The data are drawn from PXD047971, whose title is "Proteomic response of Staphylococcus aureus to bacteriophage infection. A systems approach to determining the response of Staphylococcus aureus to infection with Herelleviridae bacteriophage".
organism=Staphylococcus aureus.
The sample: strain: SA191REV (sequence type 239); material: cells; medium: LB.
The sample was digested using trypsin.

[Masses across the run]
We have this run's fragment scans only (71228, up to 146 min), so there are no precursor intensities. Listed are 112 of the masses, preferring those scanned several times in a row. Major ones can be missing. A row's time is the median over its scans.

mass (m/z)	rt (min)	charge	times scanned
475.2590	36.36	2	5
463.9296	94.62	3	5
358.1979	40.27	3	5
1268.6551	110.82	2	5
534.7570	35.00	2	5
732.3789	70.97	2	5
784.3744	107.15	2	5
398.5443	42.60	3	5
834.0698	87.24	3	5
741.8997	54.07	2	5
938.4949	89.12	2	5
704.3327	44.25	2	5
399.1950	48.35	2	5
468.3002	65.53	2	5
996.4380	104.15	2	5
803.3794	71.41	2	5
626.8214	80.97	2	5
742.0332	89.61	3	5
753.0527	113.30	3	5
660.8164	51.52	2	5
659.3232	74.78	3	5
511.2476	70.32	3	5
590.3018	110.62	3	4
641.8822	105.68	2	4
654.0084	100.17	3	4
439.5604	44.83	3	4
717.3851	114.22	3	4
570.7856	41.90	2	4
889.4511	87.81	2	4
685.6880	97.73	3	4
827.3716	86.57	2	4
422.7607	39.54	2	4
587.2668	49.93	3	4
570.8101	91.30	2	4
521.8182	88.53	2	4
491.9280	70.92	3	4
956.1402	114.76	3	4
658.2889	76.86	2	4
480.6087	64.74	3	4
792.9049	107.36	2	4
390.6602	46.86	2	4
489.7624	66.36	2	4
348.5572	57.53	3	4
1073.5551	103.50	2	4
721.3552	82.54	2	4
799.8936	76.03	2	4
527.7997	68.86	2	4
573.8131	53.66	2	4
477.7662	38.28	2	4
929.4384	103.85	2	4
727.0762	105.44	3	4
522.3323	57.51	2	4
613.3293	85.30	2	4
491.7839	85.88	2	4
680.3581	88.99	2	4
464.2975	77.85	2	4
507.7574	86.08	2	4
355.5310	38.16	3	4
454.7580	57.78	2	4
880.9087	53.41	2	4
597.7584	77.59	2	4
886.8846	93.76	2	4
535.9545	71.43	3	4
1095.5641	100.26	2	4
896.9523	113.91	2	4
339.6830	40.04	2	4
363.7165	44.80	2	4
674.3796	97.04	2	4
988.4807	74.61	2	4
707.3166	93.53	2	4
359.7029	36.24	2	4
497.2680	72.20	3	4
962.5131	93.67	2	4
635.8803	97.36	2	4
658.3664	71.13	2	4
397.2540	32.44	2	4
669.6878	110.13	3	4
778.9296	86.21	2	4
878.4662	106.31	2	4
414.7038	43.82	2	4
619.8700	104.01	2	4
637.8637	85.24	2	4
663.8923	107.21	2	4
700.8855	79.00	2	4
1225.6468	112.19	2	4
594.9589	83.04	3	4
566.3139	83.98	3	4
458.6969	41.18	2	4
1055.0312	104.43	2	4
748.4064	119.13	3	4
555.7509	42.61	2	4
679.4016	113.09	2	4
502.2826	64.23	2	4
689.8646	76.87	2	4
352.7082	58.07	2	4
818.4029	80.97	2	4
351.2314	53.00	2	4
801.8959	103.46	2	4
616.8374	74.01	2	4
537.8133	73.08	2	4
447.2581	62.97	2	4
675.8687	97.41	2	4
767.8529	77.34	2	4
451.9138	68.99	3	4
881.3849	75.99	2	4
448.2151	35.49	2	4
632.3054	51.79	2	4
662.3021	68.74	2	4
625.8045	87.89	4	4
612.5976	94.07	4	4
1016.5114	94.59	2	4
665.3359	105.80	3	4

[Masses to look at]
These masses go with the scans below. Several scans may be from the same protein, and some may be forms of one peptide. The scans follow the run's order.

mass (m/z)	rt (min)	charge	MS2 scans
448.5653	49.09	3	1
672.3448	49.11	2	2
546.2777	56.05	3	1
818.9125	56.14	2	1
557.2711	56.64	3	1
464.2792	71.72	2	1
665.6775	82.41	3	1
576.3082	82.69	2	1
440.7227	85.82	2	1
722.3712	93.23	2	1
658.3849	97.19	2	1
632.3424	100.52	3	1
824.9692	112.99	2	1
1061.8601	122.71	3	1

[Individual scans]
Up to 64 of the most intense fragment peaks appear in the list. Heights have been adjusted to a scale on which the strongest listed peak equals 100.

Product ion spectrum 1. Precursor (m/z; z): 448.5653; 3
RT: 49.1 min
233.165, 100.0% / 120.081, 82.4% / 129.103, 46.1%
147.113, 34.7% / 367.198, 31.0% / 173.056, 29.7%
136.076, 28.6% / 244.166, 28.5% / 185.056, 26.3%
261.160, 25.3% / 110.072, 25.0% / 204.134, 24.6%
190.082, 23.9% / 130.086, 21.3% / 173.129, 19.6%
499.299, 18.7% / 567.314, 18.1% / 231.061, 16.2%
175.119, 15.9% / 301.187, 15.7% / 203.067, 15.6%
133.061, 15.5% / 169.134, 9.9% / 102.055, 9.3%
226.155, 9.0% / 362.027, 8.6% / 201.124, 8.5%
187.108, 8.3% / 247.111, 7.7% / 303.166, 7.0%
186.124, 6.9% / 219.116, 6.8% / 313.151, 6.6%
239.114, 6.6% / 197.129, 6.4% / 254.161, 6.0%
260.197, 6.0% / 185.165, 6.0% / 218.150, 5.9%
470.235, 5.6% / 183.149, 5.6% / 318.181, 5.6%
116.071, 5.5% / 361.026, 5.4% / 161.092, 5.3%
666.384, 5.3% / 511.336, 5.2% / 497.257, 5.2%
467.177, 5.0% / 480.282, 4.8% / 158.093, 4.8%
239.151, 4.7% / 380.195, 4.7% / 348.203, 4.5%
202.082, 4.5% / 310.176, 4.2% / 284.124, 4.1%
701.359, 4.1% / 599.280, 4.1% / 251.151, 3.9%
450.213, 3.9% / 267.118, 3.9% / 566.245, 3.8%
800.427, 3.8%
Peak labels: y1 +K 147.11, y2 +L 260.20, b2 +RP 254.16, b4 +SE 470.24, b5 +E 599.28, y1-H2O 129.10, y1-NH3 130.09, E immonium 102.06
Call: RPSEEELQDLK (90%)

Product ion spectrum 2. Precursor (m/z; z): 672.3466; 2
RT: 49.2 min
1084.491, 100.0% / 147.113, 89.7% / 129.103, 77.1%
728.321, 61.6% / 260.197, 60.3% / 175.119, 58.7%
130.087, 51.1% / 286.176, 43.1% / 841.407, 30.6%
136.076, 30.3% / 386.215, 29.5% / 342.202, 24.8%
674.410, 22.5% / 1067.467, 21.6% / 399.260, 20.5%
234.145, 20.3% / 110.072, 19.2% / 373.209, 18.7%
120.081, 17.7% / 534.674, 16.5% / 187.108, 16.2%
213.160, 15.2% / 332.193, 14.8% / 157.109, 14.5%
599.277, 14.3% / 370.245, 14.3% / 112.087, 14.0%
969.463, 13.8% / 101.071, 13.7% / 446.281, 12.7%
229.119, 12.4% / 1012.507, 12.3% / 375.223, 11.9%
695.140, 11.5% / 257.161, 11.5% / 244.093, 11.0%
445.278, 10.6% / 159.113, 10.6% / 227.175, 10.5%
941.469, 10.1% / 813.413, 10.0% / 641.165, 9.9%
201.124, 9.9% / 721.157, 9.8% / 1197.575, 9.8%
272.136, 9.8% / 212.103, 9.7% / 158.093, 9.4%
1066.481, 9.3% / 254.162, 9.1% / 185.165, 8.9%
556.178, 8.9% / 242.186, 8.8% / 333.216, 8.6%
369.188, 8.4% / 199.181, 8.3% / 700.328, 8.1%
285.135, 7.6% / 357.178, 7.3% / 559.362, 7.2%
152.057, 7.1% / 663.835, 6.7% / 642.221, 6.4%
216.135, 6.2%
The same neutral mass as scan 1, at another charge and at about the same time. Recurring here: scan 1's b2, b5, y1 and y2.
Peak labels: y1 +K 147.11, y2 +L 260.20, y3 +D 375.22, y6++ +ELQ 373.21, b2 +RP 254.16, b5 +SEE 599.28, b6 +E 728.32, b7 +L 841.41, b8 +Q 969.46, b9 +D 1084.49, b10 +L 1197.58, y1-H2O 129.10, y1-NH3 130.09, y2-H2O 242.19, b9-H2O 1066.48, b9-NH3 1067.47, a6 700.33, a7 813.41, a8 941.47, precursor-NH3++ 663.84, internal-LQD 357.18, Q immonium 101.07, R-NH3 immonium 112.09
Call: RPSEEELQDLK (99%)

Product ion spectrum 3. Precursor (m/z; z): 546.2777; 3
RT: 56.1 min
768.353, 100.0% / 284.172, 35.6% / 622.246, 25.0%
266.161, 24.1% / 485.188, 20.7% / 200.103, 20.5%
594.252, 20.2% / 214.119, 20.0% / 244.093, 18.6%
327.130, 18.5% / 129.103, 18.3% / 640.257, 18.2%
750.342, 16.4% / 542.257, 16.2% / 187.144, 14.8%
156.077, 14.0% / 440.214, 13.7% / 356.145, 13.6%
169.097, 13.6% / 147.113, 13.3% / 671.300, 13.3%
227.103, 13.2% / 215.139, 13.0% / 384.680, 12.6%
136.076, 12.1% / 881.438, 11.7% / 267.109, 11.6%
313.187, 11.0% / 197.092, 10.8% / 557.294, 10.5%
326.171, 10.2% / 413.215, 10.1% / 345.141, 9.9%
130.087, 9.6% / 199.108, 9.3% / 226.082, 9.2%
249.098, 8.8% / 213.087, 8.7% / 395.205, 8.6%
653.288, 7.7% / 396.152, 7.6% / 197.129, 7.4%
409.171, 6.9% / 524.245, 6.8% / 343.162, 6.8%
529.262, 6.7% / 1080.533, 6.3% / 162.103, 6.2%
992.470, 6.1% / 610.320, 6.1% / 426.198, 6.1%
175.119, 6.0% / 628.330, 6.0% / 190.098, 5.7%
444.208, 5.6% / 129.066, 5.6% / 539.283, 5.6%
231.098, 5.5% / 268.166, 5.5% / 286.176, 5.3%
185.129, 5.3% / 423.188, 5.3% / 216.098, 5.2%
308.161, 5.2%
Peak labels: y1 +K 147.11, y2 +H 284.17, y3 +E 413.22, y4 +E 542.26, y5 +E 671.30, y6 +P 768.35, y6++ 384.68, y7 +I 881.44, y9 +AQ 1080.53, b2 +VN 214.12, b3 +E 343.16, b4 +T 444.21, b5 +L 557.29, b6 +A 628.33, y1-H2O 129.10, y1-NH3 130.09, y2-H2O 266.16, y3-H2O 395.21, y4-H2O 524.25, y5-H2O 653.29, y6-H2O 750.34, y8-NH3 992.47, b2-NH3 197.09, b4-H2O 426.20, b5-H2O 539.28, b6-H2O 610.32, internal-LA 185.13, internal-TL-CO 187.14, internal-TL-H2O 197.13, internal-PE-CO 199.11, internal-AQ 200.10, internal-ET-H2O 213.09, internal-TL 215.14, internal-NE-CO 216.10, internal-NE-H2O 226.08, internal-PE 227.10, internal-ET 231.10, internal-NE 244.09, internal-EH-H2O 249.10, internal-EH 267.11, internal-TLA-H2O 268.17, internal-TLA 286.18, internal-LAQ 313.19, internal-NET-H2O 327.13, internal-NET 345.14, internal-PEE 356.15, internal-EEH 396.15, internal-PEEE 485.19, internal-PEEEH 622.25
Call: VNETLAQIPEEEHK (99%)

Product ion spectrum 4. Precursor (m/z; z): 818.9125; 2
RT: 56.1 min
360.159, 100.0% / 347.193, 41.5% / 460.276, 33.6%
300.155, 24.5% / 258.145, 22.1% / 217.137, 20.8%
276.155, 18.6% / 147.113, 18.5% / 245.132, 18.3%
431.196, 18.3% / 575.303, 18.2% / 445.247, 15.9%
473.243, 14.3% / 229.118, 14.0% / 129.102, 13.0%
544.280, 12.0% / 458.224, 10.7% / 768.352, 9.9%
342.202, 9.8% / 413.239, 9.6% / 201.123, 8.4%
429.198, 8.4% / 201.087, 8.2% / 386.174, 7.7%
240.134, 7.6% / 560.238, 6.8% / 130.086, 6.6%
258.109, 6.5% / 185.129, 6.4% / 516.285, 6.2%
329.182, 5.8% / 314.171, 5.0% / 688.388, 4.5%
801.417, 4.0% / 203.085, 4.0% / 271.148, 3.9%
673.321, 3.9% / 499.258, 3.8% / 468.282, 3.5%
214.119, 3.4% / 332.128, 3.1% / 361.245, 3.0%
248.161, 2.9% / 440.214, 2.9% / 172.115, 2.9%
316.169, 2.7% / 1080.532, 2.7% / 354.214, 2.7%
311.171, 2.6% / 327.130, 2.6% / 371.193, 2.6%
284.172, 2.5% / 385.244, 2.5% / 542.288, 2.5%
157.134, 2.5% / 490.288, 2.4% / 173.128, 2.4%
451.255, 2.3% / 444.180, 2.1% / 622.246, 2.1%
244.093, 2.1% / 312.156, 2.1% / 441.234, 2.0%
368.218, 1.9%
The same neutral mass as scan 3, in a different charge state and at about the same time. Shared peaks include scan 3's b2, y1, y2, y6 and y9.
Peak labels: y1 +K 147.11, y2 +H 284.17, y6 768.35, y9 +AQI 1080.53, b2 +VN 214.12, y1-H2O 129.10, y1-NH3 130.09
Call: VNETLAQIPEEEHK (70%); KEAEAFWNVSLNTK (5%)
Another sequence also explains some of the peaks.

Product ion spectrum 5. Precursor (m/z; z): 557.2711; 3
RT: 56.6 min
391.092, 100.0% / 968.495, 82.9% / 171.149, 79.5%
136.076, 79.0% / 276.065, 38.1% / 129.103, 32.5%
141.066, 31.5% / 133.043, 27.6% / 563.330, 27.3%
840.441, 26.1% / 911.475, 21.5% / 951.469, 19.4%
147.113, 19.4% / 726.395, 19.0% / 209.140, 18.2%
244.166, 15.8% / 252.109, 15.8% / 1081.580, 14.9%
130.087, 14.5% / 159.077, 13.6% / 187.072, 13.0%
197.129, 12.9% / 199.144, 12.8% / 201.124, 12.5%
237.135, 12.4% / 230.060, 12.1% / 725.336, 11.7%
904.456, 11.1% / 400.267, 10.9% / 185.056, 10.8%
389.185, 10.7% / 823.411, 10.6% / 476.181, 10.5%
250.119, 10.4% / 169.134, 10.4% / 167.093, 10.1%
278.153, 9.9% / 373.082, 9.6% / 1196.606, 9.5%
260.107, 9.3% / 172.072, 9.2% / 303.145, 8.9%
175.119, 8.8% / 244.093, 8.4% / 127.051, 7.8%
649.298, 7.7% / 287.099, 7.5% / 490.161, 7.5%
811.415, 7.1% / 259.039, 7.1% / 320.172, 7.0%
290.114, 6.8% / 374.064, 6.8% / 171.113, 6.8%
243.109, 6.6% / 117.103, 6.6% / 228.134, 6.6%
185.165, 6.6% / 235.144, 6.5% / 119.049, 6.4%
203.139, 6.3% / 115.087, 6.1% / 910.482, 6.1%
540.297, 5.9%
Peak labels: y1 +K 147.11, y2 +P 244.17, y3 +R 400.27, y4 +Y 563.33, y5 +Y 726.40, y6 +N 840.44, y7 +A 911.48, y8 +G 968.50, y9 +I 1081.58, y10 +D 1196.61, b2 +VV 199.14, y1-H2O 129.10, y1-NH3 130.09, y6-NH3 823.41, y8-NH3 951.47, a2 171.15, internal-IG 171.11, internal-GAN 243.11, internal-VC[Carbamidomethyl] 260.11, internal-C[Carbamidomethyl]D 276.07, internal-YR 320.17, internal-C[Carbamidomethyl]DD 391.09, internal-VC[Carbamidomethyl]DD 490.16, C(cam) immonium 133.04, Y immonium 136.08
Call: VVC[Carbamidomethyl]DDIGANYYRPK (99%)

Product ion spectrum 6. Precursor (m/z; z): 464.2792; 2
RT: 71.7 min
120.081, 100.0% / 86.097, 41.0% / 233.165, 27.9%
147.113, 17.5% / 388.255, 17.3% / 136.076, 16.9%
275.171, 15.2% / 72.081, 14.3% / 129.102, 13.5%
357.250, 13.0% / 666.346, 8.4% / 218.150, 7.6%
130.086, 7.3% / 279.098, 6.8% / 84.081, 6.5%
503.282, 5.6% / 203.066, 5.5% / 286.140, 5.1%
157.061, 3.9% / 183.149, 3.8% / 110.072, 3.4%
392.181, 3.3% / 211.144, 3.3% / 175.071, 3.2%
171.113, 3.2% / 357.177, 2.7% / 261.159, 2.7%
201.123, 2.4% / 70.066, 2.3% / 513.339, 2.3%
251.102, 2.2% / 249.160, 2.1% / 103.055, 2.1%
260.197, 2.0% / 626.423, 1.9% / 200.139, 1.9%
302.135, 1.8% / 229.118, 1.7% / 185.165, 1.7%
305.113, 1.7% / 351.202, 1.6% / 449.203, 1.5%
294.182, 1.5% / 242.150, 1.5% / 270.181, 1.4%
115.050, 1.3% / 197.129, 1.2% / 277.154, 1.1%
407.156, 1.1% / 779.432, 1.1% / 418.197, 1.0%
Peak labels: y1 +K 147.11, y2 +L 260.20, y3 +P 357.25, y5 +GV 513.34, y6 +L 626.42, b2 +SD 203.07, b3 +V 302.14, y1-H2O 129.10, y1-NH3 130.09, a2 175.07, internal-VLG 270.18, P immonium 70.07, V immonium 72.08, K-NH3 immonium 84.08, L/I immonium 86.10
Call: SDVLGVPLK (99%)

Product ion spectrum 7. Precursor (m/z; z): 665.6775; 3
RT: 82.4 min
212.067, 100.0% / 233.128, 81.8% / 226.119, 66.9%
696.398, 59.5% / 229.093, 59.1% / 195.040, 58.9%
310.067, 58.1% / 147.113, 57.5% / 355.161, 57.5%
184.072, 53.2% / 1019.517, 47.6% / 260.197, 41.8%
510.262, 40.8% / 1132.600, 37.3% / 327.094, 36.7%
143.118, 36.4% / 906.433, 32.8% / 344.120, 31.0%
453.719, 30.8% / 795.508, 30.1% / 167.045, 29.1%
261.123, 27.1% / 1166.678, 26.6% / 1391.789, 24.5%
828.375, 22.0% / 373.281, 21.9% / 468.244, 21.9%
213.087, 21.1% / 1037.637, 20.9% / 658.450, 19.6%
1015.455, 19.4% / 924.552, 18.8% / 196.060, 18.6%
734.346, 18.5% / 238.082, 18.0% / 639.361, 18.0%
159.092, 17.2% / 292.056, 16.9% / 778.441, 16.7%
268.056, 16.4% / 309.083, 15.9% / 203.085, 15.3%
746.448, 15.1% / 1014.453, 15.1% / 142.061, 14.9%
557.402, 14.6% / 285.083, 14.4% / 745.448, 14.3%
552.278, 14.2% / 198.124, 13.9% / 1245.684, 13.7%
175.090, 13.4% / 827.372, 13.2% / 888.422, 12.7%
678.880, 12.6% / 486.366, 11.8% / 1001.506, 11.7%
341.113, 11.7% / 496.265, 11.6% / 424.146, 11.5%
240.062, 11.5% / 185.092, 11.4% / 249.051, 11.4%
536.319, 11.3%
Peak labels: y1 +K 147.11, y2 +I 260.20, y3 +L 373.28, y4 +L 486.37, y5 +A 557.40, y6 +T 658.45, y7 +H 795.51, y8 +E 924.55, y9 +L 1037.64, y10 +E 1166.68, y12 +PQ 1391.79, y12++ 696.40, b2 +NN 229.09, b3 +D 344.12, y11-NH3++ 639.36, b2-NH3 212.07, b3-NH3 327.09, b4-NH3 424.15, internal-PQE 355.16, internal-PQEL 468.24, internal-PQELEH 734.35
Call: NNDPYPQELEHTALLIK (99%)

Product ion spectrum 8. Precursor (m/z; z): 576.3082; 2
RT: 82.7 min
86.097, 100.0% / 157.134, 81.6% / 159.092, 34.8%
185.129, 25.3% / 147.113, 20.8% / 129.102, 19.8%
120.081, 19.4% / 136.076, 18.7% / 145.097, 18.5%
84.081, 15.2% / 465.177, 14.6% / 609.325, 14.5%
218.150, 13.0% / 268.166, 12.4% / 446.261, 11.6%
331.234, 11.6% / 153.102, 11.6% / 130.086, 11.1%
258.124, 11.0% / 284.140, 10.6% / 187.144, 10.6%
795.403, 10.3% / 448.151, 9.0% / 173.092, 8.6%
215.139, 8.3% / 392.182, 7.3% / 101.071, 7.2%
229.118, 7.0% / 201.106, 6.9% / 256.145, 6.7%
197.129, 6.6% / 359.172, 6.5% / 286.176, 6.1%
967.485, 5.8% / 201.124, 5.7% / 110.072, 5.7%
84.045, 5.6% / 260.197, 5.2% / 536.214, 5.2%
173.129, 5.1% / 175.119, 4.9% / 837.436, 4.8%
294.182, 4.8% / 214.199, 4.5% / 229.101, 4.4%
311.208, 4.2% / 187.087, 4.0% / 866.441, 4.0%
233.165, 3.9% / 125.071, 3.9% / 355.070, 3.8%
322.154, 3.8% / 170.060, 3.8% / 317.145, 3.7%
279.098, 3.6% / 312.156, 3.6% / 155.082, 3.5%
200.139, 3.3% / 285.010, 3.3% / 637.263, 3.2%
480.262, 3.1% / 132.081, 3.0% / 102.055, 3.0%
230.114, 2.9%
Peak labels: y1 +K 147.11, y2 +A 218.15, y3 +L 331.23, y4 +D 446.26, y5 +Y 609.33, y6 +W 795.40, y7 +A 866.44, y8 +T 967.49, b2 +AI 185.13, b3 +T 286.18, y1-H2O 129.10, y1-NH3 130.09, y2-H2O 200.14, y2-NH3 201.12, b3-H2O 268.17, a2 157.13, internal-TA-CO 145.10, internal-TA-H2O 155.08, internal-TA 173.09, internal-IT-CO 187.14, internal-IT-H2O 197.13, internal-IT 215.14, internal-DL 229.12, internal-AW 258.12, internal-YD 279.10, internal-TAW 359.17, internal-YDL 392.18, internal-WYD 465.18, internal-AWYD 536.21, K-NH3 immonium 84.08, L/I immonium 86.10, Y immonium 136.08, W immonium 159.09
Call: AITAWYDLAK (99%)

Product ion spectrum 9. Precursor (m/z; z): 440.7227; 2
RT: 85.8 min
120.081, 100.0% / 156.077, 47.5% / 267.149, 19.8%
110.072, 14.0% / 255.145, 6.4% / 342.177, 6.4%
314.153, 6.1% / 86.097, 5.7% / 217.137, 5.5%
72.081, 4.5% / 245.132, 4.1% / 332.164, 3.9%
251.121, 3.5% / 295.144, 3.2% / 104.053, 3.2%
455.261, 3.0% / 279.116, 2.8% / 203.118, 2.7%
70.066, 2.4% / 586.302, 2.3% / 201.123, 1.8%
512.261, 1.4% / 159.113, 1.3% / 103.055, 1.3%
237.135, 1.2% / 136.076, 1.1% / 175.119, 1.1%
Peak labels: y1 +H 156.08, y2 +V 255.15, y3 +S 342.18, y4 +I 455.26, y5 +M 586.30, b2 +FF 295.14, y2-H2O 237.14, a2 267.15, internal-IS 201.12, internal-MI-CO 217.14, internal-MI 245.13, internal-FM-CO 251.12, internal-FM 279.12, internal-MIS-H2O 314.15, internal-MIS 332.16, V immonium 72.08, L/I immonium 86.10, M immonium 104.05, H immonium 110.07, F immonium 120.08
Call: FFMISVH (98%)

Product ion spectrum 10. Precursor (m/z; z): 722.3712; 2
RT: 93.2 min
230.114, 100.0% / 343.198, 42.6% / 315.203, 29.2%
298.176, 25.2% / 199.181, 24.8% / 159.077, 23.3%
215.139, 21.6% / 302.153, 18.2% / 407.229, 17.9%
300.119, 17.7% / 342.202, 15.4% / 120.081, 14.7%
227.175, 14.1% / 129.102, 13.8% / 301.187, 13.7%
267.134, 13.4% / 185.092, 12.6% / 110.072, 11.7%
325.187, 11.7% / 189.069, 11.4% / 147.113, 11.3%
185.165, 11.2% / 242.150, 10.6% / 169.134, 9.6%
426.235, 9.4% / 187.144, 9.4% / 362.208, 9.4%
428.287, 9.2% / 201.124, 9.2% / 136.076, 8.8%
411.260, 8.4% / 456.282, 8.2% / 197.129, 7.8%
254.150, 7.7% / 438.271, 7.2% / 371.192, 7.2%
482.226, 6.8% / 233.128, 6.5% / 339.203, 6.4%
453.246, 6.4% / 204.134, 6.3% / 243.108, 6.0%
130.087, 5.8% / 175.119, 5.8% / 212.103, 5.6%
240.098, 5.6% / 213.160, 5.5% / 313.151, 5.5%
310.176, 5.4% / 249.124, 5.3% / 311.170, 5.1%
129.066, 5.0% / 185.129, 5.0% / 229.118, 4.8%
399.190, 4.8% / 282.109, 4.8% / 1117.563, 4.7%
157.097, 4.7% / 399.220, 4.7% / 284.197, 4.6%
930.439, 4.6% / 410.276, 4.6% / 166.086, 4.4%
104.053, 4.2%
Peak labels: y1 +K 147.11, y2 +Y 310.18, y3 +P 407.23, y8 930.44, b2 +MG 189.07, b3 +L 302.15, y1-H2O 129.10, y1-NH3 130.09, M immonium 104.05, Y immonium 136.08
Call: MGLLVMAYGTPYK (90%)

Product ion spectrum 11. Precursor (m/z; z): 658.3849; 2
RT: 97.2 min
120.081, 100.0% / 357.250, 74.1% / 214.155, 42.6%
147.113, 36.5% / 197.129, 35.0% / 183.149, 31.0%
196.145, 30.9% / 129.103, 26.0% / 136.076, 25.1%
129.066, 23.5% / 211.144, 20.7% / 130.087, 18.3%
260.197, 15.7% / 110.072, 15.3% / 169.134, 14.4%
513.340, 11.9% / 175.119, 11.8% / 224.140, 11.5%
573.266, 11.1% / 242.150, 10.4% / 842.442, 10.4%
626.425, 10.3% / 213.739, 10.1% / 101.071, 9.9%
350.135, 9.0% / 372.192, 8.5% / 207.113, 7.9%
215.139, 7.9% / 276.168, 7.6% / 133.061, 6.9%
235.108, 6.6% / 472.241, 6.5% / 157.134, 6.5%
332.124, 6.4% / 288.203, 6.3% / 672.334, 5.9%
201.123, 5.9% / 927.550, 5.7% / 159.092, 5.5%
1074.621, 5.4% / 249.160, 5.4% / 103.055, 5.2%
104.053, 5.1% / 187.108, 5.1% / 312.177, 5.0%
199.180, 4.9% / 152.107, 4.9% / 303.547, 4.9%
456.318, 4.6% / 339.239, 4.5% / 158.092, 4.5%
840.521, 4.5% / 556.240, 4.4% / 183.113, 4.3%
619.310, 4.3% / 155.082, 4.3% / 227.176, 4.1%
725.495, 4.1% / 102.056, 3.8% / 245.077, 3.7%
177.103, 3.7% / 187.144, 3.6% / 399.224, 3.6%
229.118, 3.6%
Relative to scan 6, this peptide measures about 388.21 Da heavier. Shared peaks include scan 6's y1, y2, y3, y5 and y6.
Peak labels: y1 +K 147.11, y2 +L 260.20, y3 +P 357.25, y4 +V 456.32, y5 +G 513.34, y6 +L 626.43, y7 +V 725.50, y8 +D 840.52, y9 +S 927.55, y10 +F 1074.62, b2 +QI 242.15, y1-H2O 129.10, y1-NH3 130.09, y3-H2O 339.24, b2-H2O 224.14, b3-NH3 372.19, b5-H2O 573.27, b6-H2O 672.33, b8-H2O 842.44, a1 101.07, a2 214.16, internal-VP-CO 169.13, internal-PL-CO 183.15, internal-VP 197.13, internal-FS-CO 207.11, internal-PL 211.14, internal-FS 235.11, internal-FSD-H2O 332.12, internal-FSD 350.14, F immonium 120.08
Call: QIFSDVLGVPLK (99%)

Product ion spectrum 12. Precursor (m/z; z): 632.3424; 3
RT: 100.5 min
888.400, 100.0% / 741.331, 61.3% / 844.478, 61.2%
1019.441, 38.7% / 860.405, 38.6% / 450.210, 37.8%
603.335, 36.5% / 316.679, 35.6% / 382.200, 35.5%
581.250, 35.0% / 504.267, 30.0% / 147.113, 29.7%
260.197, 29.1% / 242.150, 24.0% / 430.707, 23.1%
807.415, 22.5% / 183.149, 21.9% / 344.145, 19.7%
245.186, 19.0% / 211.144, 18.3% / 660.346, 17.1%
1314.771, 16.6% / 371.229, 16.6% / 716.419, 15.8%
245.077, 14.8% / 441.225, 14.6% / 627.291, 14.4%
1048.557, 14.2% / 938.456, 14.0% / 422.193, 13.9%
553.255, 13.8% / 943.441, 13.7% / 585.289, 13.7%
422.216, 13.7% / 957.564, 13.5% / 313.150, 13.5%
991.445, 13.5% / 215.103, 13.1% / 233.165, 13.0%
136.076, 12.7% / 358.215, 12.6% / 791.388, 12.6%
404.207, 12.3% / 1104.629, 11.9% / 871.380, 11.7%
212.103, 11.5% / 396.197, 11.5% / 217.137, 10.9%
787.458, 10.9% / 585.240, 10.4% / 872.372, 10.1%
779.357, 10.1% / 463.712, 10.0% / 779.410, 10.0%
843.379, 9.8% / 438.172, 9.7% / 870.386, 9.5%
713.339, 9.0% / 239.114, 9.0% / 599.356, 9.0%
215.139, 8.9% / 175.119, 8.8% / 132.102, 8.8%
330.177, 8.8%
Peak labels: y1 +K 147.11, y2 +I 260.20, y4 +DE 504.27, y5 +V 603.34, y6 +I 716.42, y7 +A 787.46, y8 +G 844.48, y9 +I 957.56, y10 +F 1104.63, y12 +PL 1314.77, b5 581.25, b7 +PL 791.39, b7++ 396.20, b8 +F 938.46, y3-H2O 371.23, a5 553.26, internal-IGA 242.15, internal-PNT 313.15, internal-VDE 344.15, internal-PLF 358.22, internal-PNTH 450.21, internal-PLFIGA 599.36, internal-PNTHPL 660.35
Call: MPNTHPLFIGAIVDEIK (99%)

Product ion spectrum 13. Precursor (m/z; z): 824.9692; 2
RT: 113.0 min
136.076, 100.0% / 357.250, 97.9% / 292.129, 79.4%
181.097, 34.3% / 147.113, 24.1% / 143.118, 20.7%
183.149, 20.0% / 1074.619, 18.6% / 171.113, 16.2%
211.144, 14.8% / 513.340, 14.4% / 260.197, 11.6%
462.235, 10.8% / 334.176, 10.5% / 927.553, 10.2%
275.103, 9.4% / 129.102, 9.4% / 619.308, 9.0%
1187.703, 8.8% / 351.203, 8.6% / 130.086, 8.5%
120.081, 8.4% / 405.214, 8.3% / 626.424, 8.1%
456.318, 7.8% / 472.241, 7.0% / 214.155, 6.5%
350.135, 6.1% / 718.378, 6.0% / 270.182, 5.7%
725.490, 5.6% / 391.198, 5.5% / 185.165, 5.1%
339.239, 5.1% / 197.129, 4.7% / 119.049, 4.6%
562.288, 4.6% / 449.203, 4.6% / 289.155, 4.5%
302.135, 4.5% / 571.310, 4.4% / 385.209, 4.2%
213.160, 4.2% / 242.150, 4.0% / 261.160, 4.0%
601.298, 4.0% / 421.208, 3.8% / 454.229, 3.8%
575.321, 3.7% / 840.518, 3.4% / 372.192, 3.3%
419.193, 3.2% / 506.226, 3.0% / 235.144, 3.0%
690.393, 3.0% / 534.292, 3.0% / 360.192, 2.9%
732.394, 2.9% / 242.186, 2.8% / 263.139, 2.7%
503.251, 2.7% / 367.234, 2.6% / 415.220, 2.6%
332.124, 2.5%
Compared with scan 11, this peptide measures about 333.17 Da heavier. Recurring here: scan 11's y3, y4, y5, y6, y7, y8, y9 and y10. Moved by the same mass: scan 11's b2 to 575.32 (b5 here).
Peak labels: y1 +K 147.11, y2 +L 260.20, y3 +P 357.25, y4 +V 456.32, y5 +G 513.34, y6 +L 626.42, y7 +V 725.49, y8 +D 840.52, y9 +S 927.55, y10 +F 1074.62, y11 +I 1187.70, b2 +AV 171.11, b3 +Y 334.18, b4 +Q 462.24, b5 +I 575.32, y1-H2O 129.10, y1-NH3 130.09, y2-H2O 242.19, y3-H2O 339.24, a2 143.12, internal-PL-CO 183.15, internal-VL-CO 185.17, internal-VP 197.13, internal-PL 211.14, internal-VL 213.16, internal-QI-CO 214.16, internal-VY-CO 235.14, internal-QI 242.15, internal-IF 261.16, internal-VY 263.14, internal-VLG 270.18, internal-YQ 292.13, internal-SDV 302.14, internal-FSD-H2O 332.12, internal-FSD 350.14, internal-LGVP 367.23, internal-DVLG 385.21, internal-VYQ 391.20, internal-YQI 405.21, internal-SDVL 415.22, internal-FSDV 449.20, F immonium 120.08, Y immonium 136.08
Call: AVYQIFSDVLGVPLK (99%)

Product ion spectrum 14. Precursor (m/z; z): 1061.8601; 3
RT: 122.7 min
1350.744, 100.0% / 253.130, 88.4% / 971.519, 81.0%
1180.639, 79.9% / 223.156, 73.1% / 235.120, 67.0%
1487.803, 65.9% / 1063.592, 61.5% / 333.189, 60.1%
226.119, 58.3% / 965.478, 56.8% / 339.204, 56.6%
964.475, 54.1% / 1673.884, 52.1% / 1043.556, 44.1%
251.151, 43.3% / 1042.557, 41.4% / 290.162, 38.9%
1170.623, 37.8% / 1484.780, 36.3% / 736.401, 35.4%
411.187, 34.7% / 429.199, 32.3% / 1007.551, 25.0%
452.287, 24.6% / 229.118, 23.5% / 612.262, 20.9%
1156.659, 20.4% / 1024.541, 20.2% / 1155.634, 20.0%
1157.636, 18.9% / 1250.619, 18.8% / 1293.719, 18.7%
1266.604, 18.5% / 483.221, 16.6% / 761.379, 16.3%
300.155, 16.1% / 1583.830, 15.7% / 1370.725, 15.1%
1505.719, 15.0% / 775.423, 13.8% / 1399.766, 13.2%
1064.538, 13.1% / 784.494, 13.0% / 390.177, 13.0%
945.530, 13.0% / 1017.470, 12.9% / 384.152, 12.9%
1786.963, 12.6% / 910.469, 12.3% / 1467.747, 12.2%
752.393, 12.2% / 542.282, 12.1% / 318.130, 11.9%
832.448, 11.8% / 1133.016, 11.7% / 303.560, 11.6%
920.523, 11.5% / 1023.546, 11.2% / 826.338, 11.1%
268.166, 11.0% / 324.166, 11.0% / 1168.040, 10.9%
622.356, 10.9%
Peak labels: y2 +PH 253.13, y3 +A 324.17, y15++ 775.42, b2 +HI 251.15, b18++ 1017.47, b21++ +TEA 1168.04, y2-H2O 235.12, b23-NH3++ 1266.60, a2 223.16
Call: HISPFIEDAVEQMHNDGITEAITVVLAPH (55%)

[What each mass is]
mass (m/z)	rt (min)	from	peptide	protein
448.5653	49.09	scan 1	RPSEEELQDLK	cpfC
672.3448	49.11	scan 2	RPSEEELQDLK	cpfC
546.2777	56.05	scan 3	VNETLAQIPEEEHK	cpfC
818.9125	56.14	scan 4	VNETLAQIPEEEHK (uncertain)	cpfC, if the peptide is right
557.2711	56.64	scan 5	VVC[Carbamidomethyl]DDIGANYYRPK	cpfC
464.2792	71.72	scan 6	SDVLGVPLK	cysS
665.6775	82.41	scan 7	NNDPYPQELEHTALLIK	cpfC
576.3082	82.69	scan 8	AITAWYDLAK	cysS
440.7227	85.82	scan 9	FFMISVH	cysS
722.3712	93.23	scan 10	MGLLVMAYGTPYK	cpfC
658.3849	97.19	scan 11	QIFSDVLGVPLK	cysS
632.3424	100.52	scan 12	MPNTHPLFIGAIVDEIK	cpfC
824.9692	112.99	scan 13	AVYQIFSDVLGVPLK	cysS
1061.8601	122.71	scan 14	HISPFIEDAVEQMHNDGITEAITVVLAPH (uncertain)	cpfC, if the peptide is right

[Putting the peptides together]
- Scans 1, 2, 3, 5, 7, 10 and 12: 6 peptides of Coproporphyrin III ferrochelatase (cpfC, P64124). These scans cover residues 5-17, 33-43, 159-172, 191-207 and 274-304 of its 307 residues. Scans 4 and 14 may belong here too.
- Scans 6, 8, 9, 11 and 13: 5 peptides of Cysteine--tRNA ligase (cysS, Q932G0). These scans cover residues 290-296, 365-374 and 395-409 of its 466 residues.